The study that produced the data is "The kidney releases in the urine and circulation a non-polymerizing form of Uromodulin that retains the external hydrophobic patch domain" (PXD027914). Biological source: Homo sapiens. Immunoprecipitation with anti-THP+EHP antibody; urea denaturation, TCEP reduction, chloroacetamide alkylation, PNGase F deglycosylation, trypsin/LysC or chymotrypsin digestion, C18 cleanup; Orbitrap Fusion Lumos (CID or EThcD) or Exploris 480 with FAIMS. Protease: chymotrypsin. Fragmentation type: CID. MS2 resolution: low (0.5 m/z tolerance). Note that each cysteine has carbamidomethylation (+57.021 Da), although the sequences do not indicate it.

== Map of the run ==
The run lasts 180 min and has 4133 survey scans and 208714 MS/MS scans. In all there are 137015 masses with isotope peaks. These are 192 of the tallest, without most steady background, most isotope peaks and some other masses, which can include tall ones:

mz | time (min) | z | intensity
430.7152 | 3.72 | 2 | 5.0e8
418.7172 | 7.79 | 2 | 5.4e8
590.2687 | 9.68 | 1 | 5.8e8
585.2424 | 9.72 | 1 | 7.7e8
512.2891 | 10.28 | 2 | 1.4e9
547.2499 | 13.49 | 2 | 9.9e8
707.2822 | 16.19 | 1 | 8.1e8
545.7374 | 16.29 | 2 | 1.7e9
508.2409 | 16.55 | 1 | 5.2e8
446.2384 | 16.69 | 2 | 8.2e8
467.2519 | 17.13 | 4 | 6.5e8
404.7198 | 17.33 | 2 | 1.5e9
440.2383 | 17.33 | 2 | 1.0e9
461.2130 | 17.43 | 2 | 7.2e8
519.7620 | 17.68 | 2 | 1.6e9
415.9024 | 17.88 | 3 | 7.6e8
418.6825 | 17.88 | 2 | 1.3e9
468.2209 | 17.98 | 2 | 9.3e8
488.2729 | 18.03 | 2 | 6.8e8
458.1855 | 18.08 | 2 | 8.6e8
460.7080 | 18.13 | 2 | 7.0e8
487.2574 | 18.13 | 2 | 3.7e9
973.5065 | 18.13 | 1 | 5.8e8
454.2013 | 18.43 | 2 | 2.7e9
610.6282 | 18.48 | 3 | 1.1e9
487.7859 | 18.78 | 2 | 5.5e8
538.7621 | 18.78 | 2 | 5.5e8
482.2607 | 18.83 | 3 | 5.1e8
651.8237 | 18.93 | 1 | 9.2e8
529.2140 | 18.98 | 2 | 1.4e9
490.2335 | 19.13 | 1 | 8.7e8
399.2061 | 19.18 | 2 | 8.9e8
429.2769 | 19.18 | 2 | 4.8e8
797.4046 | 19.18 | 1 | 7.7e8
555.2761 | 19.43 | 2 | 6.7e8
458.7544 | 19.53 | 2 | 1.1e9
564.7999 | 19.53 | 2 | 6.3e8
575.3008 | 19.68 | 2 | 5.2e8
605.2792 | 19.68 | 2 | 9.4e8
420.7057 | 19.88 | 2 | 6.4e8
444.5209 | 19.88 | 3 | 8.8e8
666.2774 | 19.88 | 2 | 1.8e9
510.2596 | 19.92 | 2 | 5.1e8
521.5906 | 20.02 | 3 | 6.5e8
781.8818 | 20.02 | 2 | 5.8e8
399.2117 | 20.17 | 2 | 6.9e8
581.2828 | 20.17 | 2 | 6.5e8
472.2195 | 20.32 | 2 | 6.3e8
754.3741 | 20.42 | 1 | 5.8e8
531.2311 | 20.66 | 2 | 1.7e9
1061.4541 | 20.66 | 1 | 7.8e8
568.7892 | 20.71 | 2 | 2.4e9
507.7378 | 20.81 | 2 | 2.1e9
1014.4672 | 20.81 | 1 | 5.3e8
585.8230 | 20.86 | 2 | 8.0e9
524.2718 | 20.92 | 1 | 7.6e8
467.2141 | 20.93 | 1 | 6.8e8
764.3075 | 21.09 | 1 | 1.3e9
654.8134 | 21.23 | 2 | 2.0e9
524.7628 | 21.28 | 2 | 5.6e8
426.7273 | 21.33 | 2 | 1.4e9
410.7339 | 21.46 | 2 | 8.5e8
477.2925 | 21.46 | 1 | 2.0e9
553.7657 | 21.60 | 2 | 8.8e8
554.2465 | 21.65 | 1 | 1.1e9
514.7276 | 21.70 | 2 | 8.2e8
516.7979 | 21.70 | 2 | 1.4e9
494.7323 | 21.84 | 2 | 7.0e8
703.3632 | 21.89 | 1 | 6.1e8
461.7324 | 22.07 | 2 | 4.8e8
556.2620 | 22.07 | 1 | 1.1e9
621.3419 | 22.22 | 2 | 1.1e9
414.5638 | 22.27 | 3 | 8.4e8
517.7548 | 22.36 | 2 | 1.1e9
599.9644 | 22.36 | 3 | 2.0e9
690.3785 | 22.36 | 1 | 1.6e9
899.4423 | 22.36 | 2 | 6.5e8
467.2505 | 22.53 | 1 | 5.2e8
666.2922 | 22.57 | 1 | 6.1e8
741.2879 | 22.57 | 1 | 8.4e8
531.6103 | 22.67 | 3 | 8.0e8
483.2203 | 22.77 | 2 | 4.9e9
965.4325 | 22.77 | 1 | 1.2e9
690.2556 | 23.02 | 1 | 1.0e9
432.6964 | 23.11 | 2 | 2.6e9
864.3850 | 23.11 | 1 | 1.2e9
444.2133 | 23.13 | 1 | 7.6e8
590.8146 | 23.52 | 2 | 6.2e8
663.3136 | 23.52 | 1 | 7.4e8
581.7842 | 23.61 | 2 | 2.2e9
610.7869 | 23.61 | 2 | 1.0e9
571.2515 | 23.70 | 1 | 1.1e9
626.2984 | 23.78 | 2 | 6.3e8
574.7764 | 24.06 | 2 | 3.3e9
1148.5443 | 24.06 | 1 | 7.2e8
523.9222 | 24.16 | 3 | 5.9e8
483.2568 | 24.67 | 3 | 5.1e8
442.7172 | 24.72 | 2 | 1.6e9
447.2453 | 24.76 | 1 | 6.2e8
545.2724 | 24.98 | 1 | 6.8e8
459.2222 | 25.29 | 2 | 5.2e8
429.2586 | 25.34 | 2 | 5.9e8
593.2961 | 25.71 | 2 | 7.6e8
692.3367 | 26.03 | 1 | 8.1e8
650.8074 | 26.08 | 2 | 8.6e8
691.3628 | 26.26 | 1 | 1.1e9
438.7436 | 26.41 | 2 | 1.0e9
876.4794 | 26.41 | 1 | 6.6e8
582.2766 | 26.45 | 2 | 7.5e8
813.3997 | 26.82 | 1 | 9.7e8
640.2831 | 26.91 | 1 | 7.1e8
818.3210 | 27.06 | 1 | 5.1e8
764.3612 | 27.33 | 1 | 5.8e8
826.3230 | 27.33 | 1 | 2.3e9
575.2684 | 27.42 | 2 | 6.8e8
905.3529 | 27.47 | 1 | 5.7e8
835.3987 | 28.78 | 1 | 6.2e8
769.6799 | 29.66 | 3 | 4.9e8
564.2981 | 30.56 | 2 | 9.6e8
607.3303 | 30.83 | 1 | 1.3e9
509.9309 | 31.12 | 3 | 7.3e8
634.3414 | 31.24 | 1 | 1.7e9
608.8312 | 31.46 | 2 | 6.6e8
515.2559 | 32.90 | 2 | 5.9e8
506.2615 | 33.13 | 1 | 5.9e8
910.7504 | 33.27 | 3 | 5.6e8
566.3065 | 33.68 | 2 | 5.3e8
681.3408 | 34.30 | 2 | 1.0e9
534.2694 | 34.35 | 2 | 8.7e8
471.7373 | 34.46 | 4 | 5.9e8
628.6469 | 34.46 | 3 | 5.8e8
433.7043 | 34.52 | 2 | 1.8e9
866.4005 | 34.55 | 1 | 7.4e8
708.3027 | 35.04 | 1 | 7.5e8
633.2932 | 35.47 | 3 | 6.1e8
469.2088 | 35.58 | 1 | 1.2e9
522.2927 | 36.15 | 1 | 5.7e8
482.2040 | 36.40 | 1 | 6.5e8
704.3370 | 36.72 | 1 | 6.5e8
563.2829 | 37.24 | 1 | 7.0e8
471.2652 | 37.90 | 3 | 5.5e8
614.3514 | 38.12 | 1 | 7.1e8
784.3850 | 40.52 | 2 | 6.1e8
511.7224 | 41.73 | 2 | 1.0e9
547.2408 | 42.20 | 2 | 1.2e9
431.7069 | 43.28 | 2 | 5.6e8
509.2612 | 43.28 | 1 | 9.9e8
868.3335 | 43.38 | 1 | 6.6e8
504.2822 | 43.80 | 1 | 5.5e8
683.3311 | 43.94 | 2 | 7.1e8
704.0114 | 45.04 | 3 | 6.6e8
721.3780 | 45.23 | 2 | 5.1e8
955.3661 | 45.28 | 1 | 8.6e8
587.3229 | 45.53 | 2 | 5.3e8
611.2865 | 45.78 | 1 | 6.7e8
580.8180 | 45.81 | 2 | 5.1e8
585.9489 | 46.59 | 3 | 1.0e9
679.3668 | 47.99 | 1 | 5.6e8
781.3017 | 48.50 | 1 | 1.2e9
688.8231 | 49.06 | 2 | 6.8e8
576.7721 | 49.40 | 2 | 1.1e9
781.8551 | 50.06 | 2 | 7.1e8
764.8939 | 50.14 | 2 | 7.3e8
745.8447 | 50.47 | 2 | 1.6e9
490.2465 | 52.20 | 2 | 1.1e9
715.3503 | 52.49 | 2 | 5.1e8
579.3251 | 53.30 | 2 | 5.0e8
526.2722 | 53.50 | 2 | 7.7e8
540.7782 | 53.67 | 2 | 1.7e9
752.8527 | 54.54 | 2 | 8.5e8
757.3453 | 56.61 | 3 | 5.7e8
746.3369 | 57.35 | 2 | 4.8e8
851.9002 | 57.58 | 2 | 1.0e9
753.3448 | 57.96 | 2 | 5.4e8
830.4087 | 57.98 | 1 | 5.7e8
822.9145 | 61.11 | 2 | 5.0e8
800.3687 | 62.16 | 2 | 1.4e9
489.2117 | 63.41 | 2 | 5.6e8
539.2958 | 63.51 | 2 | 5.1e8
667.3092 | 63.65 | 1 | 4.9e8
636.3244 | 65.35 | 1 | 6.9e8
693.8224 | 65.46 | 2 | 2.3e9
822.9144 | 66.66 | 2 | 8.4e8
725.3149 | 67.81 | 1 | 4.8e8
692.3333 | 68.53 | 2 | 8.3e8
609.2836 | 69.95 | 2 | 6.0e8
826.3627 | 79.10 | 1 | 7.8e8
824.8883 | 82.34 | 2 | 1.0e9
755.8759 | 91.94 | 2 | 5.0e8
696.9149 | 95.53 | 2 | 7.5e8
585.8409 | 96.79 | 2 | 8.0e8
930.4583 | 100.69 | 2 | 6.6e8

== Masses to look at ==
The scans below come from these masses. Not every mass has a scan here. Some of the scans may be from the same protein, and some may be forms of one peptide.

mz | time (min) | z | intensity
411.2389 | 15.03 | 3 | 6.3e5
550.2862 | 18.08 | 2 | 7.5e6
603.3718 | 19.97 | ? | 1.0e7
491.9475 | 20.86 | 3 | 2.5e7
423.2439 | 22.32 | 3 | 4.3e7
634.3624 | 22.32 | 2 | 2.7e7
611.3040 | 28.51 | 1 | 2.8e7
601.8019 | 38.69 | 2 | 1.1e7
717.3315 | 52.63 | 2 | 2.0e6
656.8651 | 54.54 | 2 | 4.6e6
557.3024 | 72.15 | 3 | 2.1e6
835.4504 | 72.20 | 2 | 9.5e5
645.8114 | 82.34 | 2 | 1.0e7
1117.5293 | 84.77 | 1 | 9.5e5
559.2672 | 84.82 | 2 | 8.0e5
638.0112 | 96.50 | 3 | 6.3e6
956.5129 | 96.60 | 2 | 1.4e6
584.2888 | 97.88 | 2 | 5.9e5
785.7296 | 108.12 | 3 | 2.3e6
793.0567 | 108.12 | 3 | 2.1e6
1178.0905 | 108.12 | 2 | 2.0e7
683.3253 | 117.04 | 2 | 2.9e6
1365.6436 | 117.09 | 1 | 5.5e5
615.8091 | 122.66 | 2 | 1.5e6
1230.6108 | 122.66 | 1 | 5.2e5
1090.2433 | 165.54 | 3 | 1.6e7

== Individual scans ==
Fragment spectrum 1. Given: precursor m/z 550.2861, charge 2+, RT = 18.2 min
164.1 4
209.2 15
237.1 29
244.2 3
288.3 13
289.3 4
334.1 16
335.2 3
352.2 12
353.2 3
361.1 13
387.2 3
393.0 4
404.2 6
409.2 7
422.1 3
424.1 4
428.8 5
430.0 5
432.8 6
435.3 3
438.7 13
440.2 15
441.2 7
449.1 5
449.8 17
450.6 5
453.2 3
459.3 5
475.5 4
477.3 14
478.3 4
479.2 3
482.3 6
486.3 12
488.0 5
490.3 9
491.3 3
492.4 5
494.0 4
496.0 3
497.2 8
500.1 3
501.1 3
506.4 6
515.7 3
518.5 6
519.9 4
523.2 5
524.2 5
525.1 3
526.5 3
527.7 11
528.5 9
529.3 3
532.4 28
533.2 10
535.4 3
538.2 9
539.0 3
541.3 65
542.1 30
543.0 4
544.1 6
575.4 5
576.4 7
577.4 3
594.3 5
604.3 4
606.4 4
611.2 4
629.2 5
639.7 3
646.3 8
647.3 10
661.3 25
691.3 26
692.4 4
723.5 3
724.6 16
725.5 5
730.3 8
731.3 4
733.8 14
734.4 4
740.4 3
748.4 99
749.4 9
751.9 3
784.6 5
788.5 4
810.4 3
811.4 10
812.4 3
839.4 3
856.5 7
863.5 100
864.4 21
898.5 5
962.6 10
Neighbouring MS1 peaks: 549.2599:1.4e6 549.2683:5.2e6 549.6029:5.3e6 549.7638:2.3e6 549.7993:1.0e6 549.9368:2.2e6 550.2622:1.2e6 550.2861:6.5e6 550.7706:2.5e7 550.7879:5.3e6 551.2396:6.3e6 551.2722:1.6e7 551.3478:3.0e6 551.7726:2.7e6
Interpretation: HVDGPPPRPQ [99%]
From: Alpha-1B-glycoprotein (A1BG, P04217)
Fragment annotation:
209.2 → a2
237.1 → b2
244.2 → y2
334.1 → b3-H2O
352.2 → b3
353.2 → b3 13C
409.2 → b4
477.3 → b9^2
497.2 → y4
541.3 → precursor-H2O^2
594.3 → y5
691.3 → y6
692.4 → y6 13C
748.4 → y7
749.4 → y7 13C
839.4 → b8-NH3
856.5 → b8
863.5 → y8
864.4 → y8 13C
962.6 → y9

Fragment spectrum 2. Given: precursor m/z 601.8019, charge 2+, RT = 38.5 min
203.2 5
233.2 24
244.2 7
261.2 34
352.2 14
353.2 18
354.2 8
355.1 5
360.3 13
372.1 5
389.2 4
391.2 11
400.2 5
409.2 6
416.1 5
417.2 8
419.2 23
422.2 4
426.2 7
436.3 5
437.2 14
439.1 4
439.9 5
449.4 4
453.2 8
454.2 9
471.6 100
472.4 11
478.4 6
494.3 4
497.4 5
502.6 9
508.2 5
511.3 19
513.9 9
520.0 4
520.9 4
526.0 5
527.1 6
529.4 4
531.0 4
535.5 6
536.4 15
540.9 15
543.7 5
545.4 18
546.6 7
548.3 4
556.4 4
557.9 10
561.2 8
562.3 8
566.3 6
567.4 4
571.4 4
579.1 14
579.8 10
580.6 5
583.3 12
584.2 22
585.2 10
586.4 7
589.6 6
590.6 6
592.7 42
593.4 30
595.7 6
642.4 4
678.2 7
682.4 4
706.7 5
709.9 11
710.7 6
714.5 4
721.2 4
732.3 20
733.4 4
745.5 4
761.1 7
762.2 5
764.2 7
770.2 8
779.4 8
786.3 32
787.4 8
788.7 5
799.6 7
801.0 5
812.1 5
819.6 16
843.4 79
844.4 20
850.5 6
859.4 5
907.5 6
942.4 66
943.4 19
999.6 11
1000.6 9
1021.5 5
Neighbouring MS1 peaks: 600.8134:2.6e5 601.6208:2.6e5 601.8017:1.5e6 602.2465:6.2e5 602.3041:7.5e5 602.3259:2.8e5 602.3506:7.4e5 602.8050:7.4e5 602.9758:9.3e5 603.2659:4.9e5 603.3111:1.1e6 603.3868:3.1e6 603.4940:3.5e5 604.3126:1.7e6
Interpretation: IFVGPQHAGNY [99%]
From: Alpha-1B-glycoprotein (A1BG, P04217)
Fragment annotation:
233.2 → a2
261.2 → b2
353.2 → y3
360.3 → b3
389.2 → a4
417.2 → b4
454.2 → b9^2
471.6 → y9^2
511.3 → b10^2
545.4 → y10^2
561.2 → y5
592.7 → precursor-H2O^2
642.4 → b6
779.4 → b7
786.3 → y7
787.4 → y7 13C
843.4 → y8
844.4 → y8 13C
850.5 → b8
907.5 → b9
942.4 → y9
943.4 → y9 13C
1021.5 → b10

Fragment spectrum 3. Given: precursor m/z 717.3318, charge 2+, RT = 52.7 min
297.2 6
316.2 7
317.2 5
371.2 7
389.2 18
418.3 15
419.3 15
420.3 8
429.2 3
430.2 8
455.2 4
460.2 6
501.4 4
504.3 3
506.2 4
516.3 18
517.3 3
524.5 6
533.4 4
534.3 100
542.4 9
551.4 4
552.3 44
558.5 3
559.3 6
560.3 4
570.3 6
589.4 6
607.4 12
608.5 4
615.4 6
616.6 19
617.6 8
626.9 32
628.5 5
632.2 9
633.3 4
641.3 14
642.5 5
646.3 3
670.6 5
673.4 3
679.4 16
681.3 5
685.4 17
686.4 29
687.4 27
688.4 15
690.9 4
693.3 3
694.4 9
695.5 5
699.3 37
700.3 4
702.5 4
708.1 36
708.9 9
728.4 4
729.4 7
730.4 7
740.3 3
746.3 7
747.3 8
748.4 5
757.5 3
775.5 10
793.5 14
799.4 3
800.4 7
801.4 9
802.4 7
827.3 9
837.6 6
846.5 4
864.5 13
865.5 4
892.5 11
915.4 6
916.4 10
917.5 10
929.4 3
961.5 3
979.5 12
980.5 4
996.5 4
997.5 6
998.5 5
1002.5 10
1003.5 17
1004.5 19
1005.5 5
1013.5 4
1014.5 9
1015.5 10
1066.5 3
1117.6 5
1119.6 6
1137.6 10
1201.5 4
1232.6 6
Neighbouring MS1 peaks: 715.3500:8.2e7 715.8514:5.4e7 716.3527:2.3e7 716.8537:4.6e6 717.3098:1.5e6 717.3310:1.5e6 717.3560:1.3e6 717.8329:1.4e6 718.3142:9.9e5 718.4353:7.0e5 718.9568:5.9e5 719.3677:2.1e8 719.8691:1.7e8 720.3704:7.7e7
Interpretation: ELHNISVADSAN[+0.9840]Y [99%]
From: Alpha-1B-glycoprotein (A1BG, P04217)
Fragment annotation:
297.2 → y2
455.2 → y4
552.3 → y5-H2O
570.3 → y5
589.4 → b5-H2O
607.4 → b5
608.5 → b5 13C
626.9 → b12^2
641.3 → y6
642.5 → y6 13C
694.4 → b6
695.5 → b6 13C
708.1 → precursor-H2O^2
740.3 → y7
775.5 → b7-H2O
793.5 → b7
827.3 → y8
846.5 → b8-H2O
864.5 → b8
865.5 → b8 13C
961.5 → b9-H2O
979.5 → b9
980.5 → b9 13C
1066.5 → b10
1119.6 → b11-H2O
1137.6 → b11

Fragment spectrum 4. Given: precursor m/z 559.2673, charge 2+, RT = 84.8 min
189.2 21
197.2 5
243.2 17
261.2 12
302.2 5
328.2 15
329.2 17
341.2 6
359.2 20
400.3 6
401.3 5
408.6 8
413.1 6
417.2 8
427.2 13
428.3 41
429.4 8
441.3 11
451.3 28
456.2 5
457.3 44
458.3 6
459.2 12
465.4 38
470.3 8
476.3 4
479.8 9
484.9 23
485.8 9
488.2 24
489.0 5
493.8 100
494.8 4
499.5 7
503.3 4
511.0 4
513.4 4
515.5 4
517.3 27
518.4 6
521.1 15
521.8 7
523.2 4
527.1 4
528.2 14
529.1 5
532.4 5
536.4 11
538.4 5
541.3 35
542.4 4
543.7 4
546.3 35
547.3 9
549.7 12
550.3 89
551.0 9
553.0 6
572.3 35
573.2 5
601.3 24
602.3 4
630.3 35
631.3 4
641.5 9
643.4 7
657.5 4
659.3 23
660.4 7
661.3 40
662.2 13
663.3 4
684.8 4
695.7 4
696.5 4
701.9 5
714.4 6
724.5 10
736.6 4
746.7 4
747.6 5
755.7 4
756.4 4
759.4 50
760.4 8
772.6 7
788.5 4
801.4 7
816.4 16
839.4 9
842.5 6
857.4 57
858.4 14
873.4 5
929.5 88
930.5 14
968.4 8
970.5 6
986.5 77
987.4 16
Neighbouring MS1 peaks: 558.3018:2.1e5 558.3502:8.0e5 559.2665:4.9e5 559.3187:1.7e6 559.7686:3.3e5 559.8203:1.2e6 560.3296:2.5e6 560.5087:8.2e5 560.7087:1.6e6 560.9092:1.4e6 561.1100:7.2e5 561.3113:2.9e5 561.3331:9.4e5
Interpretation: ESELSDPVEL [99%]
From: Alpha-1B-glycoprotein (A1BG, P04217)
Fragment annotation:
189.2 → a2
243.2 → y2-H2O
261.2 → y2
328.2 → b3-H2O
441.3 → b4-H2O
457.3 → y4
458.3 → y4 13C
459.2 → b4
528.2 → b5-H2O
529.1 → b5-H2O 13C
546.3 → b5
547.3 → b5 13C
550.3 → precursor-H2O^2
572.3 → y5
573.2 → y5 13C
659.3 → y6
660.4 → y6 13C
661.3 → b6
662.2 → b6 13C
839.4 → b8-H2O
857.4 → b8
858.4 → b8 13C
968.4 → b9-H2O
970.5 → y9-H2O
986.5 → b9
987.4 → b9 13C

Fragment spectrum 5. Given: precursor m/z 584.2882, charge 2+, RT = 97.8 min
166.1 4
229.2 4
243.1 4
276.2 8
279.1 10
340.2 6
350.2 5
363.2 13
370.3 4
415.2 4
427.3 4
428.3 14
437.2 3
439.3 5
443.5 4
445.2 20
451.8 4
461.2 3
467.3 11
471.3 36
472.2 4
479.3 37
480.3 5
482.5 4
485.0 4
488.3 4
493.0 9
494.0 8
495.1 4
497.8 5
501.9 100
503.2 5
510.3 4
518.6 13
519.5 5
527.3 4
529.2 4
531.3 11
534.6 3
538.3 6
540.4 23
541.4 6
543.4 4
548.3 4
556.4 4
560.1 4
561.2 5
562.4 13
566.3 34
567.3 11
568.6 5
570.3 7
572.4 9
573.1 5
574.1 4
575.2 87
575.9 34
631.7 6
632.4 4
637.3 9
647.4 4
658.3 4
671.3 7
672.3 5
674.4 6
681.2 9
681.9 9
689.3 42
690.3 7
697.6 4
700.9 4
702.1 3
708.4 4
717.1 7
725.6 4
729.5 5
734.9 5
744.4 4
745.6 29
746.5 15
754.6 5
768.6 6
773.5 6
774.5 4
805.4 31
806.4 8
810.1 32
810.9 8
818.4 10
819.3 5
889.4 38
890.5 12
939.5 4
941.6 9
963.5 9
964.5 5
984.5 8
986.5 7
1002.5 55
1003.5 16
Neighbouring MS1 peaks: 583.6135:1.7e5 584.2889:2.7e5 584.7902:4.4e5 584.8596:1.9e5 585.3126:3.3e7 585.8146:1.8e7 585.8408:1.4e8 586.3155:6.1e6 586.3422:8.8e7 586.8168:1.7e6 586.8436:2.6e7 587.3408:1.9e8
Interpretation: FQSPAGTEALF [99%]
From: Alpha-1B-glycoprotein (A1BG, P04217)
Fragment annotation:
166.1 → y1
276.2 → b2
279.1 → y2
350.2 → y3
363.2 → b3
479.3 → y4
480.3 → y4 13C
531.3 → b5
562.4 → y5-H2O
570.3 → b6-H2O
575.2 → precursor-H2O^2
637.3 → y6
671.3 → b7-H2O
689.3 → b7
708.4 → y7
805.4 → y8
806.4 → y8 13C
818.4 → b8
819.3 → b8 13C
889.4 → b9
890.5 → b9 13C
984.5 → b10-H2O
1002.5 → b10

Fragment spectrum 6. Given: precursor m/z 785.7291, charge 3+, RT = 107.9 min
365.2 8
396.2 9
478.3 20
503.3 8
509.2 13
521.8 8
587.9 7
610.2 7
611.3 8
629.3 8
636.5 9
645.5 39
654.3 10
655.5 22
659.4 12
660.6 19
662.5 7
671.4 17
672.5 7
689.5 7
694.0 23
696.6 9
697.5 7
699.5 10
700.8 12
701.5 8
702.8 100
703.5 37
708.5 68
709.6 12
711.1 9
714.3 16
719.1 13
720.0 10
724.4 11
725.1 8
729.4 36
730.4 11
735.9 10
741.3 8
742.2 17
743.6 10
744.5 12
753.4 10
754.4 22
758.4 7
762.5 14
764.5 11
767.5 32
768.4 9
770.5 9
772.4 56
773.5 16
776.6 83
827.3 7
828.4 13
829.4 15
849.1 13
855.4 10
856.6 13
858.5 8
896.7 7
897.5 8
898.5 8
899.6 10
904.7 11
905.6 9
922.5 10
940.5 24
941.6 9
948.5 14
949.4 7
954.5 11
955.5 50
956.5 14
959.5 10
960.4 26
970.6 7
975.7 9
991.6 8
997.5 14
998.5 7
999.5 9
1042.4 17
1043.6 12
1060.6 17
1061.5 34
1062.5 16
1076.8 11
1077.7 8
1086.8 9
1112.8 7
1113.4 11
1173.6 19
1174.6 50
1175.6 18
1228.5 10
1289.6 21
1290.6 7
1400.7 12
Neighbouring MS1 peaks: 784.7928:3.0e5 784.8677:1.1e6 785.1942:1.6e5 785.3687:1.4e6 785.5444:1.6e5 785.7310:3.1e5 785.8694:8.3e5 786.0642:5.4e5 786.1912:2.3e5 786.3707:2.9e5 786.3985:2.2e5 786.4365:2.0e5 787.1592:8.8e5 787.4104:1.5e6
Interpretation: ILSDETLPAPEFSPEPESGRAL [99%]
From: Alpha-1B-glycoprotein (A1BG, P04217)
Fragment annotation:
365.2 → y7^2
478.3 → y9^2
503.3 → y5
521.8 → y10^2
659.4 → b6
700.8 → b13^2
708.5 → y13^2
729.4 → y7
730.4 → y7 13C
754.4 → b7-H2O
772.4 → b7
773.5 → b7 13C
849.1 → y16^2
858.5 → y8
899.6 → y17^2
922.5 → b9-H2O
940.5 → b9
941.6 → b9 13C
955.5 → y9
956.5 → y9 13C
970.6 → b18^2
999.5 → b19^2
1042.4 → y10
1043.6 → y10 13C
1400.7 → b13

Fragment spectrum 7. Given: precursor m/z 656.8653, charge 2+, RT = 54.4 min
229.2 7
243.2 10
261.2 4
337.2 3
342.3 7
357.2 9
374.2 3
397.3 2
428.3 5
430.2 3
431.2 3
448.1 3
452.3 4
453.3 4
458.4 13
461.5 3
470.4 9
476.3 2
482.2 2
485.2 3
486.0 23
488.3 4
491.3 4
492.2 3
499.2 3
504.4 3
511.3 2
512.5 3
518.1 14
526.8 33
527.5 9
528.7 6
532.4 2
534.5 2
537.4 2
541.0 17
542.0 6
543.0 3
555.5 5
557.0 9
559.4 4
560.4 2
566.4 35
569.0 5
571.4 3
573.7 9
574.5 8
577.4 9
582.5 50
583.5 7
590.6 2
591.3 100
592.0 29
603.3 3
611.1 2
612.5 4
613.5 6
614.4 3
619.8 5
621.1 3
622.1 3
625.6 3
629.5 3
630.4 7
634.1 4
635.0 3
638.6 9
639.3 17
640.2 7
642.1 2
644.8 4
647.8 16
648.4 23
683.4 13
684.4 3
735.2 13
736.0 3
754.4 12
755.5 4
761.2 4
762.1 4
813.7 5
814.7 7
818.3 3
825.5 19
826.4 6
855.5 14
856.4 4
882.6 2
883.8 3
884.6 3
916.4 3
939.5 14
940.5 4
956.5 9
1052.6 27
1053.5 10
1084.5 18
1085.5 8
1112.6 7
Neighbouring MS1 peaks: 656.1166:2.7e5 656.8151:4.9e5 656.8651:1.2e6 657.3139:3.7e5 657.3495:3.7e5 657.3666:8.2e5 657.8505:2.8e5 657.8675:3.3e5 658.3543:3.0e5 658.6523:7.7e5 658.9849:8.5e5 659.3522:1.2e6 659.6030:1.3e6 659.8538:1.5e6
Interpretation: TVRTPGAAANLEL [99%]
From: Alpha-1B-glycoprotein (A1BG, P04217)
Fragment annotation:
243.2 → y2-H2O
261.2 → y2
357.2 → b3
374.2 → y3
430.2 → a4
458.4 → b4
470.4 → b10^2
488.3 → y4
526.8 → b11^2
537.4 → b5-H2O
557.0 → y11^2
559.4 → y5
582.5 → b12-H2O^2
591.3 → b12^2
630.4 → y6
647.8 → precursor-H2O^2
683.4 → b7
754.4 → b8
755.5 → b8 13C
825.5 → b9
826.4 → b9 13C
855.5 → y9
856.4 → y9 13C
939.5 → b10
940.5 → b10 13C
956.5 → y10
1052.6 → b11
1053.5 → b11 13C
1112.6 → y11

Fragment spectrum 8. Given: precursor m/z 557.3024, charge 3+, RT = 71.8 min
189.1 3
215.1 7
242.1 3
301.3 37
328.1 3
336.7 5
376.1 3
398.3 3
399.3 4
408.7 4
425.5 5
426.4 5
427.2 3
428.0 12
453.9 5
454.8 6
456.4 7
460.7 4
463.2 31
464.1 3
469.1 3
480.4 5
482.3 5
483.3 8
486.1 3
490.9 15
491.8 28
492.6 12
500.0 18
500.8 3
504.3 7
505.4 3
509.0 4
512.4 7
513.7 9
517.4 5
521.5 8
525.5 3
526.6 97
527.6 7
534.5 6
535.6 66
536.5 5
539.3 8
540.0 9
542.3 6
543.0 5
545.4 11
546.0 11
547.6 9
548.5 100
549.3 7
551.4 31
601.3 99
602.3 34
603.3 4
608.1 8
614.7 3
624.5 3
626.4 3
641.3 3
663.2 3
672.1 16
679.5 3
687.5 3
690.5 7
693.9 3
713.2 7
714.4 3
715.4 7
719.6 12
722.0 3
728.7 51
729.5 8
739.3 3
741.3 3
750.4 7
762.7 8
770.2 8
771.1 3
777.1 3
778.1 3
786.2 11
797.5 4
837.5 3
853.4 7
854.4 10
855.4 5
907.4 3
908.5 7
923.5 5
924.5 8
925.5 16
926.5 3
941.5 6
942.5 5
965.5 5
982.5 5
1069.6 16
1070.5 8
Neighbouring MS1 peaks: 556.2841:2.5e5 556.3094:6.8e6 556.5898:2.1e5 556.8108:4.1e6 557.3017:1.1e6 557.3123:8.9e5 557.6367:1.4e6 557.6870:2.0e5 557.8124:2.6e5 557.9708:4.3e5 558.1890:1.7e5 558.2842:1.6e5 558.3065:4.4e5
Interpretation: VDLKPPFGGSAPSERL [98%]
From: Alpha-1B-glycoprotein (A1BG, P04217)
Fragment annotation:
215.1 → b2
301.3 → y5^2
328.1 → b3
428.0 → b8^2
490.9 → b10-H2O^2
500.0 → b10^2
504.3 → y4
505.4 → y4 13C
513.7 → b15^3
535.6 → b11^2
551.4 → precursor-H2O^3
601.3 → y5
602.3 → y5 13C
608.1 → y12^2
672.1 → y13^2 or y6
719.6 → y14-H2O^2
728.7 → y14^2
770.2 → b15^2
786.2 → y15^2
797.5 → b7
854.4 → b8
855.4 → b8 13C
1069.6 → b11
1070.5 → b11 13C

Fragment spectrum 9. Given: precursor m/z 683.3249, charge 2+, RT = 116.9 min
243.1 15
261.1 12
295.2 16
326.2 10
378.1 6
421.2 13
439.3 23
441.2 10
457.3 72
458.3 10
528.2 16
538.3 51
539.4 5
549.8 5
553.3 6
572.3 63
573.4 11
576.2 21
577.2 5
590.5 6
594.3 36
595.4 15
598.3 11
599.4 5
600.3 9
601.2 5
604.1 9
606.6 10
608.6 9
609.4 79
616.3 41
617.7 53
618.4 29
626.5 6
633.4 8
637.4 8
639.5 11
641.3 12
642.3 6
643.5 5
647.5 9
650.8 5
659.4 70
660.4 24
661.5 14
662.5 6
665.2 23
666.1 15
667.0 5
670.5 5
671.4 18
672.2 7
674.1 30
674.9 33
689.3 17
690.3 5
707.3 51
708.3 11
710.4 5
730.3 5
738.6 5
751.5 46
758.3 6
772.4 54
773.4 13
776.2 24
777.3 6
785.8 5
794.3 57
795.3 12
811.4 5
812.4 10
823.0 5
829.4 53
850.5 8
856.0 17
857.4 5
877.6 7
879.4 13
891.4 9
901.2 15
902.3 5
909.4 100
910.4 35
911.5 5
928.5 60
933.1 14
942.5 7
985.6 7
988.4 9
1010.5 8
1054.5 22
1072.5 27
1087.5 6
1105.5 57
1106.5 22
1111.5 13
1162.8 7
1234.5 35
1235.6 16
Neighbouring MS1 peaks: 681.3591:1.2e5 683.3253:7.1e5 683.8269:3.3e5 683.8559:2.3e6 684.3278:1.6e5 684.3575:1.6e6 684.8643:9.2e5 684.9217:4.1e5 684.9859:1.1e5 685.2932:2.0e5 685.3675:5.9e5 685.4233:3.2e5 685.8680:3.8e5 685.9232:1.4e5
Against scan 4, the neutral mass is about 248.12 Da heavier. Recurring here: scan 4's y2, y4, y5 and y6. Moved by the same mass: scan 4's b4 to 707.3 (b6 here), b5 to 794.3 (b7 here), b6 to 909.4 (b8 here), b8 to 1105.5 (b10 here), b9 to 1234.5 (b11 here).
Interpretation: TFESELSDPVEL [99%]
From: Alpha-1B-glycoprotein (A1BG, P04217)
Fragment annotation:
243.1 → y2-H2O
261.1 → y2
378.1 → b3
439.3 → y4-H2O
457.3 → y4
458.3 → y4 13C
572.3 → y5
573.4 → y5 13C
576.2 → b5-H2O
594.3 → b5
595.4 → b5 13C
641.3 → y6-H2O
642.3 → y6-H2O 13C
659.4 → y6
660.4 → y6 13C
674.1 → precursor-H2O^2
689.3 → b6-H2O
690.3 → b6-H2O 13C
707.3 → b6
708.3 → b6 13C
772.4 → y7
773.4 → y7 13C
794.3 → b7
795.3 → b7 13C
891.4 → b8-H2O
909.4 → b8
910.4 → b8 13C
988.4 → y9 or b9-H2O
1087.5 → b10-H2O
1105.5 → b10
1106.5 → b10 13C
1234.5 → b11
1235.6 → b11 13C

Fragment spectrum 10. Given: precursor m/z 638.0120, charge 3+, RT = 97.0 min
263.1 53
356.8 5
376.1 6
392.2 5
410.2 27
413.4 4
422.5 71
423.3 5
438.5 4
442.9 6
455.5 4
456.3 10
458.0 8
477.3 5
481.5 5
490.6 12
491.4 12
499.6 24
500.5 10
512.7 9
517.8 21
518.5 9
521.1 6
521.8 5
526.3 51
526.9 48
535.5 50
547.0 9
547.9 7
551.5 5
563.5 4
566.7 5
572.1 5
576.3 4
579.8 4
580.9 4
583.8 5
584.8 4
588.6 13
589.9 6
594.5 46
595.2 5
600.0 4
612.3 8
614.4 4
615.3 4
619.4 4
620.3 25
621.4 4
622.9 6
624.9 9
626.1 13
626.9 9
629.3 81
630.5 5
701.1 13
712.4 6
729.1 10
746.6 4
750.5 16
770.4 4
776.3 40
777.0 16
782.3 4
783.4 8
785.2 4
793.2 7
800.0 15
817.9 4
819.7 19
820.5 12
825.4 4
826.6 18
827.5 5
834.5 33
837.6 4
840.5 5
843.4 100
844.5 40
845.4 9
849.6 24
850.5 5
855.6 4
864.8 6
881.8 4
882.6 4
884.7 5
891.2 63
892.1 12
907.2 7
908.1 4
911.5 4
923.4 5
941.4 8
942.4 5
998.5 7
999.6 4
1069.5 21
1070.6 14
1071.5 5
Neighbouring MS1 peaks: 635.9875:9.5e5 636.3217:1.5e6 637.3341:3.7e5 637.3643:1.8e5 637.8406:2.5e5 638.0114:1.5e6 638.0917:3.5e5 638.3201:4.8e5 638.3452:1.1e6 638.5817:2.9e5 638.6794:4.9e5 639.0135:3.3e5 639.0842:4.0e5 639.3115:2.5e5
Relative to scan 8, this peptide measures about 242.13 Da heavier. The peaks in common include scan 8's b10^2, b11 and b11^2. Moved by the same mass, divided by the ion's charge: scan 8's b15^2 to 891.2 (b17^2 here), b15^3 to 594.5 (b17^3 here), y5 to 843.4 (y7 here), y5^2 to 422.5 (y7^2 here), y12^2 to 729.1 (y14^2 here).
Interpretation: VDLKPPFGGSAPSERLEL [99%]
From: Alpha-1B-glycoprotein (A1BG, P04217)
Fragment annotation:
422.5 → y7^2
456.3 → b4 or b9^2
499.6 → b10^2
526.3 → b11-H2O^2
535.5 → b11^2
594.5 → b17^3
729.1 → y14^2
826.6 → b16^2
843.4 → y7
844.5 → y7 13C
849.6 → y16^2
891.2 → b17^2
911.5 → b9
998.5 → b10
999.6 → b10 13C
1069.5 → b11
1070.6 → b11 13C

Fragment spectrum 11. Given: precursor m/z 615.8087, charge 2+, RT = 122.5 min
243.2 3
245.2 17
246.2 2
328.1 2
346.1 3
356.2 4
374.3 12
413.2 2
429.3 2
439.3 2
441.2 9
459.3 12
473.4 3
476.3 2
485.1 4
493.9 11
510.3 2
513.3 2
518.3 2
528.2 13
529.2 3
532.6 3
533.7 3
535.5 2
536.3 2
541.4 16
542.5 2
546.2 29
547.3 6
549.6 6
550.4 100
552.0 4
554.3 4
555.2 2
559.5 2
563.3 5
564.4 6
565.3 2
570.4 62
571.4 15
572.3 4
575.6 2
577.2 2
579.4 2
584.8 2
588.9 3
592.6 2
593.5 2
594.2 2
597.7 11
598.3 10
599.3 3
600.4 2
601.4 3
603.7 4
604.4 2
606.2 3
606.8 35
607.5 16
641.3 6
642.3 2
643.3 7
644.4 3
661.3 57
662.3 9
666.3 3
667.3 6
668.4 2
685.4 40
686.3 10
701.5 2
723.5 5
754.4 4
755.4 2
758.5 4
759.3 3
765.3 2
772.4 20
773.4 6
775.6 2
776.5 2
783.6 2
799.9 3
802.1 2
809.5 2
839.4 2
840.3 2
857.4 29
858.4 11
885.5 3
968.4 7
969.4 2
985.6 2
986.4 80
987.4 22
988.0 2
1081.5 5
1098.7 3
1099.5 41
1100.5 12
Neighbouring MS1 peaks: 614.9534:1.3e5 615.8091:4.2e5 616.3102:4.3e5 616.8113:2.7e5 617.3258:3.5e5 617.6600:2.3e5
Against scan 4, this peptide measures about 113.08 Da heavier. The peaks in common include that scan's b4, b5, b6, b8 and b9. Moved by the same mass: that scan's y2 to 374.3 (y3 here), y4 to 570.4 (y5 here), y5 to 685.4 (y6 here), y6 to 772.4 (y7 here).
Interpretation: ESELSDPVELL [99%]
From: Alpha-1B-glycoprotein (A1BG, P04217)
Fragment annotation:
245.2 → y2
328.1 → b3-H2O
346.1 → b3
356.2 → y3-H2O
374.3 → y3
441.2 → b4-H2O
459.3 → b4
473.4 → y4
528.2 → b5-H2O
529.2 → b5-H2O 13C
546.2 → b5
547.3 → b5 13C
570.4 → y5
571.4 → y5 13C
606.8 → precursor-H2O^2
643.3 → b6-H2O
644.4 → b6-H2O 13C
661.3 → b6
662.3 → b6 13C
667.3 → y6-H2O
668.4 → y6-H2O 13C
685.4 → y6
686.3 → y6 13C
754.4 → y7-H2O
755.4 → y7-H2O 13C
758.5 → b7
772.4 → y7
773.4 → y7 13C
839.4 → b8-H2O
840.3 → b8-H2O 13C
857.4 → b8
858.4 → b8 13C
885.5 → y8
968.4 → b9-H2O
969.4 → b9-H2O 13C
986.4 → b9
987.4 → b9 13C
1081.5 → b10-H2O
1099.5 → b10
1100.5 → b10 13C

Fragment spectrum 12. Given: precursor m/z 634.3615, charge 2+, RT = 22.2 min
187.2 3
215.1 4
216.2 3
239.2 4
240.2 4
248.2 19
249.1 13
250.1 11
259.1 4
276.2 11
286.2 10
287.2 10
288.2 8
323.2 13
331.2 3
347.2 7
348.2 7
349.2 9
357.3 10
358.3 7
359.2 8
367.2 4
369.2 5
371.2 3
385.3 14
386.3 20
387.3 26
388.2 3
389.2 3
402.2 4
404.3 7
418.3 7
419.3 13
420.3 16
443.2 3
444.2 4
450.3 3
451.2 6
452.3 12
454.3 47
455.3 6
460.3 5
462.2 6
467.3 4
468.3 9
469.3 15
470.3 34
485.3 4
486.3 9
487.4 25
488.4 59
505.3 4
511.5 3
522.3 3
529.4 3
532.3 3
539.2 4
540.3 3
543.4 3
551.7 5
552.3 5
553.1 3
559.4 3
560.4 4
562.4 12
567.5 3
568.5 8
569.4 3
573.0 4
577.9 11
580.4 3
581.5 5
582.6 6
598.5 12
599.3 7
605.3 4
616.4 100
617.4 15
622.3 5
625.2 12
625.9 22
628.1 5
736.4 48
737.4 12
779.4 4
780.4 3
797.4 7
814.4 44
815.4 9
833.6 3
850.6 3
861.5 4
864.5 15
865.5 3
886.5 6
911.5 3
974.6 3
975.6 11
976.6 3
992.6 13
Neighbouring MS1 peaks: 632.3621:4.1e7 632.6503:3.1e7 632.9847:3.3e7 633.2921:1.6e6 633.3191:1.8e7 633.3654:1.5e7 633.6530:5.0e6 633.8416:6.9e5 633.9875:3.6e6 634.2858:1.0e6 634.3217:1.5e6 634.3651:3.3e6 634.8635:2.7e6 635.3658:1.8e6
Interpretation: FQQKPGQPPKL [99%]
Fragment annotation:
248.2 → a2
259.1 → b2-NH3
276.2 → b2
357.3 → y3
386.3 → b3-H2O
387.3 → b3-NH3
388.2 → b3-NH3 13C
404.3 → b3
454.3 → y4
455.3 → y4 13C
532.3 → b4
625.2 → precursor-H2O^2
736.4 → y7
737.4 → y7 13C
797.4 → b7-NH3
814.4 → b7
815.4 → b7 13C
864.5 → y8
865.5 → y8 13C
911.5 → b8
992.6 → y9

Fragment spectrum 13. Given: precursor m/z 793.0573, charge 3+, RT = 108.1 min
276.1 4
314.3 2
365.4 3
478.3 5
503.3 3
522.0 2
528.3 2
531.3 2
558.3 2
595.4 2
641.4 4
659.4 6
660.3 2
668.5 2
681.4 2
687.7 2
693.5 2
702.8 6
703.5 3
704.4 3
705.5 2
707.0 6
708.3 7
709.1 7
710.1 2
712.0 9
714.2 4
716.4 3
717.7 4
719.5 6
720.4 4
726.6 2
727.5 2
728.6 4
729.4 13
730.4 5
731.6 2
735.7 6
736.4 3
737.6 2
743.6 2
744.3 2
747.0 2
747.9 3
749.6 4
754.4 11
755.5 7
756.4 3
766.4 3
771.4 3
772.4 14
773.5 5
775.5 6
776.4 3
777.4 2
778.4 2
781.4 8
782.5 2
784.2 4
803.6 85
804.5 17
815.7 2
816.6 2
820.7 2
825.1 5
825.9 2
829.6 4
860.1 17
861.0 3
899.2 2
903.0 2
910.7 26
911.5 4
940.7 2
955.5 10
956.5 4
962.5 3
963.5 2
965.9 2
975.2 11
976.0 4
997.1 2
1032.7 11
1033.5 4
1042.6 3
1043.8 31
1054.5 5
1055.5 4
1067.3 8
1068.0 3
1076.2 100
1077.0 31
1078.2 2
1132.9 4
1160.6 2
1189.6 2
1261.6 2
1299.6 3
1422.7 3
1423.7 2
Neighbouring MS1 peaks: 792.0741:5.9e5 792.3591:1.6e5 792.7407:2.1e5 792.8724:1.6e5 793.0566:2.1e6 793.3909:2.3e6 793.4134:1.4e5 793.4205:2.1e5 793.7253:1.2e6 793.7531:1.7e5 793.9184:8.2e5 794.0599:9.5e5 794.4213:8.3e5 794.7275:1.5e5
Against scan 6, this peptide measures about 21.98 Da heavier. Shared peaks include scan 6's b6, b7, b9, y5, y7, y9 and y10. Shifted by that mass, divided by the ion's charge: scan 6's b13 to 1422.7, b13^2 to 712.0, y13^2 to 719.5, y16^2 to 860.1, y17^2 to 910.7.
Interpretation: ILSDETLPAPEFSPEPESGRAL with a sodium ion in place of a proton (+21.982 Da); the site is not settled [90%]
From: Alpha-1B-glycoprotein (A1BG, P04217)
Fragment annotation:
503.3 → y5
641.4 → b6-H2O
659.4 → b6
660.3 → b6 13C
712.0 → b13^2
719.5 → y13^2
729.4 → y7
730.4 → y7 13C
754.4 → b7-H2O
772.4 → b7
773.5 → b7 13C
803.6 → y15^2
860.1 → y16^2
910.7 → y17^2
940.7 → b9
955.5 → y9
956.5 → y9 13C
975.2 → y18^2
1032.7 → y19^2
1042.6 → y10
1076.2 → y20^2
1189.6 → y11
1422.7 → b13
1423.7 → b13 13C

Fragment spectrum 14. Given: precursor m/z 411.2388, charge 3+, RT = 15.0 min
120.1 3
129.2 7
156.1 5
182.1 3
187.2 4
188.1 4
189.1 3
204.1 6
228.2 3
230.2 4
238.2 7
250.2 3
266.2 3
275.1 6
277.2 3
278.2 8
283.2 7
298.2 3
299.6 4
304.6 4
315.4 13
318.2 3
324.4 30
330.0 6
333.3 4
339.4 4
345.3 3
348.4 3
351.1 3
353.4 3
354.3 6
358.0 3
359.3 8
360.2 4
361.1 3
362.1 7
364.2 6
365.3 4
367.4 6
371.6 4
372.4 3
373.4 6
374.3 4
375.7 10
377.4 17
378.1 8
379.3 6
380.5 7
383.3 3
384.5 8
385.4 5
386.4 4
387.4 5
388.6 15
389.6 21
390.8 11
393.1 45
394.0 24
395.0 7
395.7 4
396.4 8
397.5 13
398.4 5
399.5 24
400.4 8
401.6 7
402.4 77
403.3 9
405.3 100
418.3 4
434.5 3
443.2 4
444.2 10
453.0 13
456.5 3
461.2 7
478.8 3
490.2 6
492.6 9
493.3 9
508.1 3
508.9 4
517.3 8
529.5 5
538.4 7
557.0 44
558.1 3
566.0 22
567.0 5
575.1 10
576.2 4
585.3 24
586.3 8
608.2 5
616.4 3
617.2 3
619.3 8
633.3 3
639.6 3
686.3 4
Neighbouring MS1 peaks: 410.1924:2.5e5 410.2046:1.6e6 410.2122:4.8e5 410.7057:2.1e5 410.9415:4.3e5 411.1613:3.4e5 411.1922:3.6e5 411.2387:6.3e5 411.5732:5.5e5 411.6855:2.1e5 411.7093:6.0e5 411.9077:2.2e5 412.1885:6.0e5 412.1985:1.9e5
Interpretation: LREGETKAVKT [99%]
From: Alpha-1B-glycoprotein (A1BG, P04217)
Fragment annotation:
120.1 → y1
324.4 → y6^2
388.6 → y7^2
405.3 → precursor-H2O^3
418.3 → y4
492.6 → b9^2
557.0 → b10^2
585.3 → b5
586.3 → b5 13C
686.3 → b6

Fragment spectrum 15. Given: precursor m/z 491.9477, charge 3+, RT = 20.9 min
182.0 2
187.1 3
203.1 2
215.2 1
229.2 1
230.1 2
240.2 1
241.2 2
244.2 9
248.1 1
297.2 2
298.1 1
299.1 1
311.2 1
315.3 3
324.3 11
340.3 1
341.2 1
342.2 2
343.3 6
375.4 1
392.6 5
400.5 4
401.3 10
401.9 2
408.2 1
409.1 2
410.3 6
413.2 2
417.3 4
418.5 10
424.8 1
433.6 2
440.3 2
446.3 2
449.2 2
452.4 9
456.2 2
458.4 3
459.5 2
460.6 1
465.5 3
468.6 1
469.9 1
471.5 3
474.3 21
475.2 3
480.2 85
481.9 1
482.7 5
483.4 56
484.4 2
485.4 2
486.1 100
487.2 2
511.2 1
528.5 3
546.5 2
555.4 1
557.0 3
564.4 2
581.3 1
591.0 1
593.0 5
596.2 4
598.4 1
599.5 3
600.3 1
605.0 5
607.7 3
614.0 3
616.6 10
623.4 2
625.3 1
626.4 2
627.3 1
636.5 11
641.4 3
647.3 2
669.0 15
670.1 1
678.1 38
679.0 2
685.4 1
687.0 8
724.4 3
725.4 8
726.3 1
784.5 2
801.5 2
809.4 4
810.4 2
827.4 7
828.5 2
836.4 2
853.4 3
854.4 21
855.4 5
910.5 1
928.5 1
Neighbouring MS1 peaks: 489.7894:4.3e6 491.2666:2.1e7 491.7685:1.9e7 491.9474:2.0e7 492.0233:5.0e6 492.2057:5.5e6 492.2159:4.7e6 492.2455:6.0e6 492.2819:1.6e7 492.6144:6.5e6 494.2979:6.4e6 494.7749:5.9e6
Against scan 14, this peptide measures about 242.13 Da heavier. Recurring here: scan 14's y4 and y6^2. Shifted by that mass, divided by the ion's charge: that scan's b5 to 827.4 (b7 here), b9^2 to 614.0 (b11^2 here), b10^2 to 678.1 (b12^2 here).
Interpretation: ELLREGETKAVKT [99%]
From: Alpha-1B-glycoprotein (A1BG, P04217)
Fragment annotation:
324.3 → y6^2
401.3 → y4-NH3
417.3 → y8^2
418.5 → y4
452.4 → b12^3
486.1 → precursor-H2O^3
546.5 → y5
564.4 → b10^2
614.0 → b11^2
616.6 → y11^2
623.4 → b5-H2O
641.4 → b5
669.0 → b12-H2O^2
678.1 → b12^2
827.4 → b7
828.5 → b7 13C

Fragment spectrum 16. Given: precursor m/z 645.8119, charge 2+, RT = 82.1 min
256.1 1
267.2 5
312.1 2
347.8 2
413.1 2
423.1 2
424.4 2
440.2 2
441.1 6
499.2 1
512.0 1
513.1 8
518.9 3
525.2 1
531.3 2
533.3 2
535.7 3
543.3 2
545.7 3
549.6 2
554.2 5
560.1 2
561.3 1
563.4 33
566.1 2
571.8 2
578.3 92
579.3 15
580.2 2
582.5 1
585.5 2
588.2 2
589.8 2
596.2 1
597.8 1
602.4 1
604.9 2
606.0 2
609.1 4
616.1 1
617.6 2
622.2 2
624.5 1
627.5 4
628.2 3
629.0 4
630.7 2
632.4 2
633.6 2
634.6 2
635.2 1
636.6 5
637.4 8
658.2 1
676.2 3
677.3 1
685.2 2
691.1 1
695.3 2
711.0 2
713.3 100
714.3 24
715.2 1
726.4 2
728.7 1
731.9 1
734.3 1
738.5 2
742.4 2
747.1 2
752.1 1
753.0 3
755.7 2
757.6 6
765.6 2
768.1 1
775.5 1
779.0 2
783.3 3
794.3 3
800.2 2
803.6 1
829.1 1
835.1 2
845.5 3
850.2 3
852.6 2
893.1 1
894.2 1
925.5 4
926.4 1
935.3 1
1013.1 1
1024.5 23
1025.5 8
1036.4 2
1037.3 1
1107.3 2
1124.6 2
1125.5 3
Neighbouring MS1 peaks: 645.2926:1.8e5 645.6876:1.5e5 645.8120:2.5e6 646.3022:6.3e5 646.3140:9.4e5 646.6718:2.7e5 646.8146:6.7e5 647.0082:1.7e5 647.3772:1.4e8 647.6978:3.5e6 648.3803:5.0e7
Interpretation: RCEGPIPDVTF [99%]
From: Alpha-1B-glycoprotein (A1BG, P04217)
Fragment annotation:
267.2 → y2
563.4 → b10^2
578.3 → y5
579.3 → y5 13C
713.3 → b6
714.3 → b6 13C
845.5 → y8
925.5 → b8
926.4 → b8 13C
1024.5 → b9
1025.5 → b9 13C
1125.5 → b10

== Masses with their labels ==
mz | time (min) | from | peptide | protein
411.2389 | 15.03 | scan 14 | LREGETKAVKT | A1BG
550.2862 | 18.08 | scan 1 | HVDGPPPRPQ | A1BG
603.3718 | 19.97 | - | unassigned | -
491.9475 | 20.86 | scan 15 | ELLREGETKAVKT | A1BG
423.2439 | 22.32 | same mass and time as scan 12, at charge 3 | FQQKPGQPPKL | -
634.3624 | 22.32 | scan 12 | FQQKPGQPPKL | -
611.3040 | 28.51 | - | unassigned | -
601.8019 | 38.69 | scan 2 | IFVGPQHAGNY | A1BG
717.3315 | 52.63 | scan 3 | ELHNISVADSAN[+0.9840]Y | A1BG
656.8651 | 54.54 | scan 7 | TVRTPGAAANLEL | A1BG
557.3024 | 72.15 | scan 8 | VDLKPPFGGSAPSERL | A1BG
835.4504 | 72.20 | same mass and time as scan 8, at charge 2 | VDLKPPFGGSAPSERL | A1BG
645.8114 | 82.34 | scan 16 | RCEGPIPDVTF | A1BG
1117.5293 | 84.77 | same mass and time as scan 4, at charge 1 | ESELSDPVEL | A1BG
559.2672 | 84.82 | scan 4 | ESELSDPVEL | A1BG
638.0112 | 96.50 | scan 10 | VDLKPPFGGSAPSERLEL | A1BG
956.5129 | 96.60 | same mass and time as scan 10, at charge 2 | VDLKPPFGGSAPSERLEL | A1BG
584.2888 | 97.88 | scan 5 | FQSPAGTEALF | A1BG
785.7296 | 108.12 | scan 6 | ILSDETLPAPEFSPEPESGRAL | A1BG
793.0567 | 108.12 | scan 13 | ILSDETLPAPEFSPEPESGRAL with a sodium ion in place of a proton (+21.982 Da) (unlocalised) | A1BG
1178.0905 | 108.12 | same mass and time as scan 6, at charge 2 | ILSDETLPAPEFSPEPESGRAL | A1BG
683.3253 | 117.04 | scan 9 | TFESELSDPVEL | A1BG
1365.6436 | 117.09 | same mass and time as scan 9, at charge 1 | TFESELSDPVEL | A1BG
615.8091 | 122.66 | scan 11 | ESELSDPVELL | A1BG
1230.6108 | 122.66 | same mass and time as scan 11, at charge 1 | ESELSDPVELL | A1BG
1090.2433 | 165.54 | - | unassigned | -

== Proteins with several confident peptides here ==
- Scans 1, 2, 3, 4, 5, 6, 7, 8, 9, 10, 11, 13, 14, 15 and 16: 14 peptides of Alpha-1B-glycoprotein (A1BG, P04217). These scans cover residues 300-321, 349-372, 377-404, 422-468 and 479-491 of its 495 residues.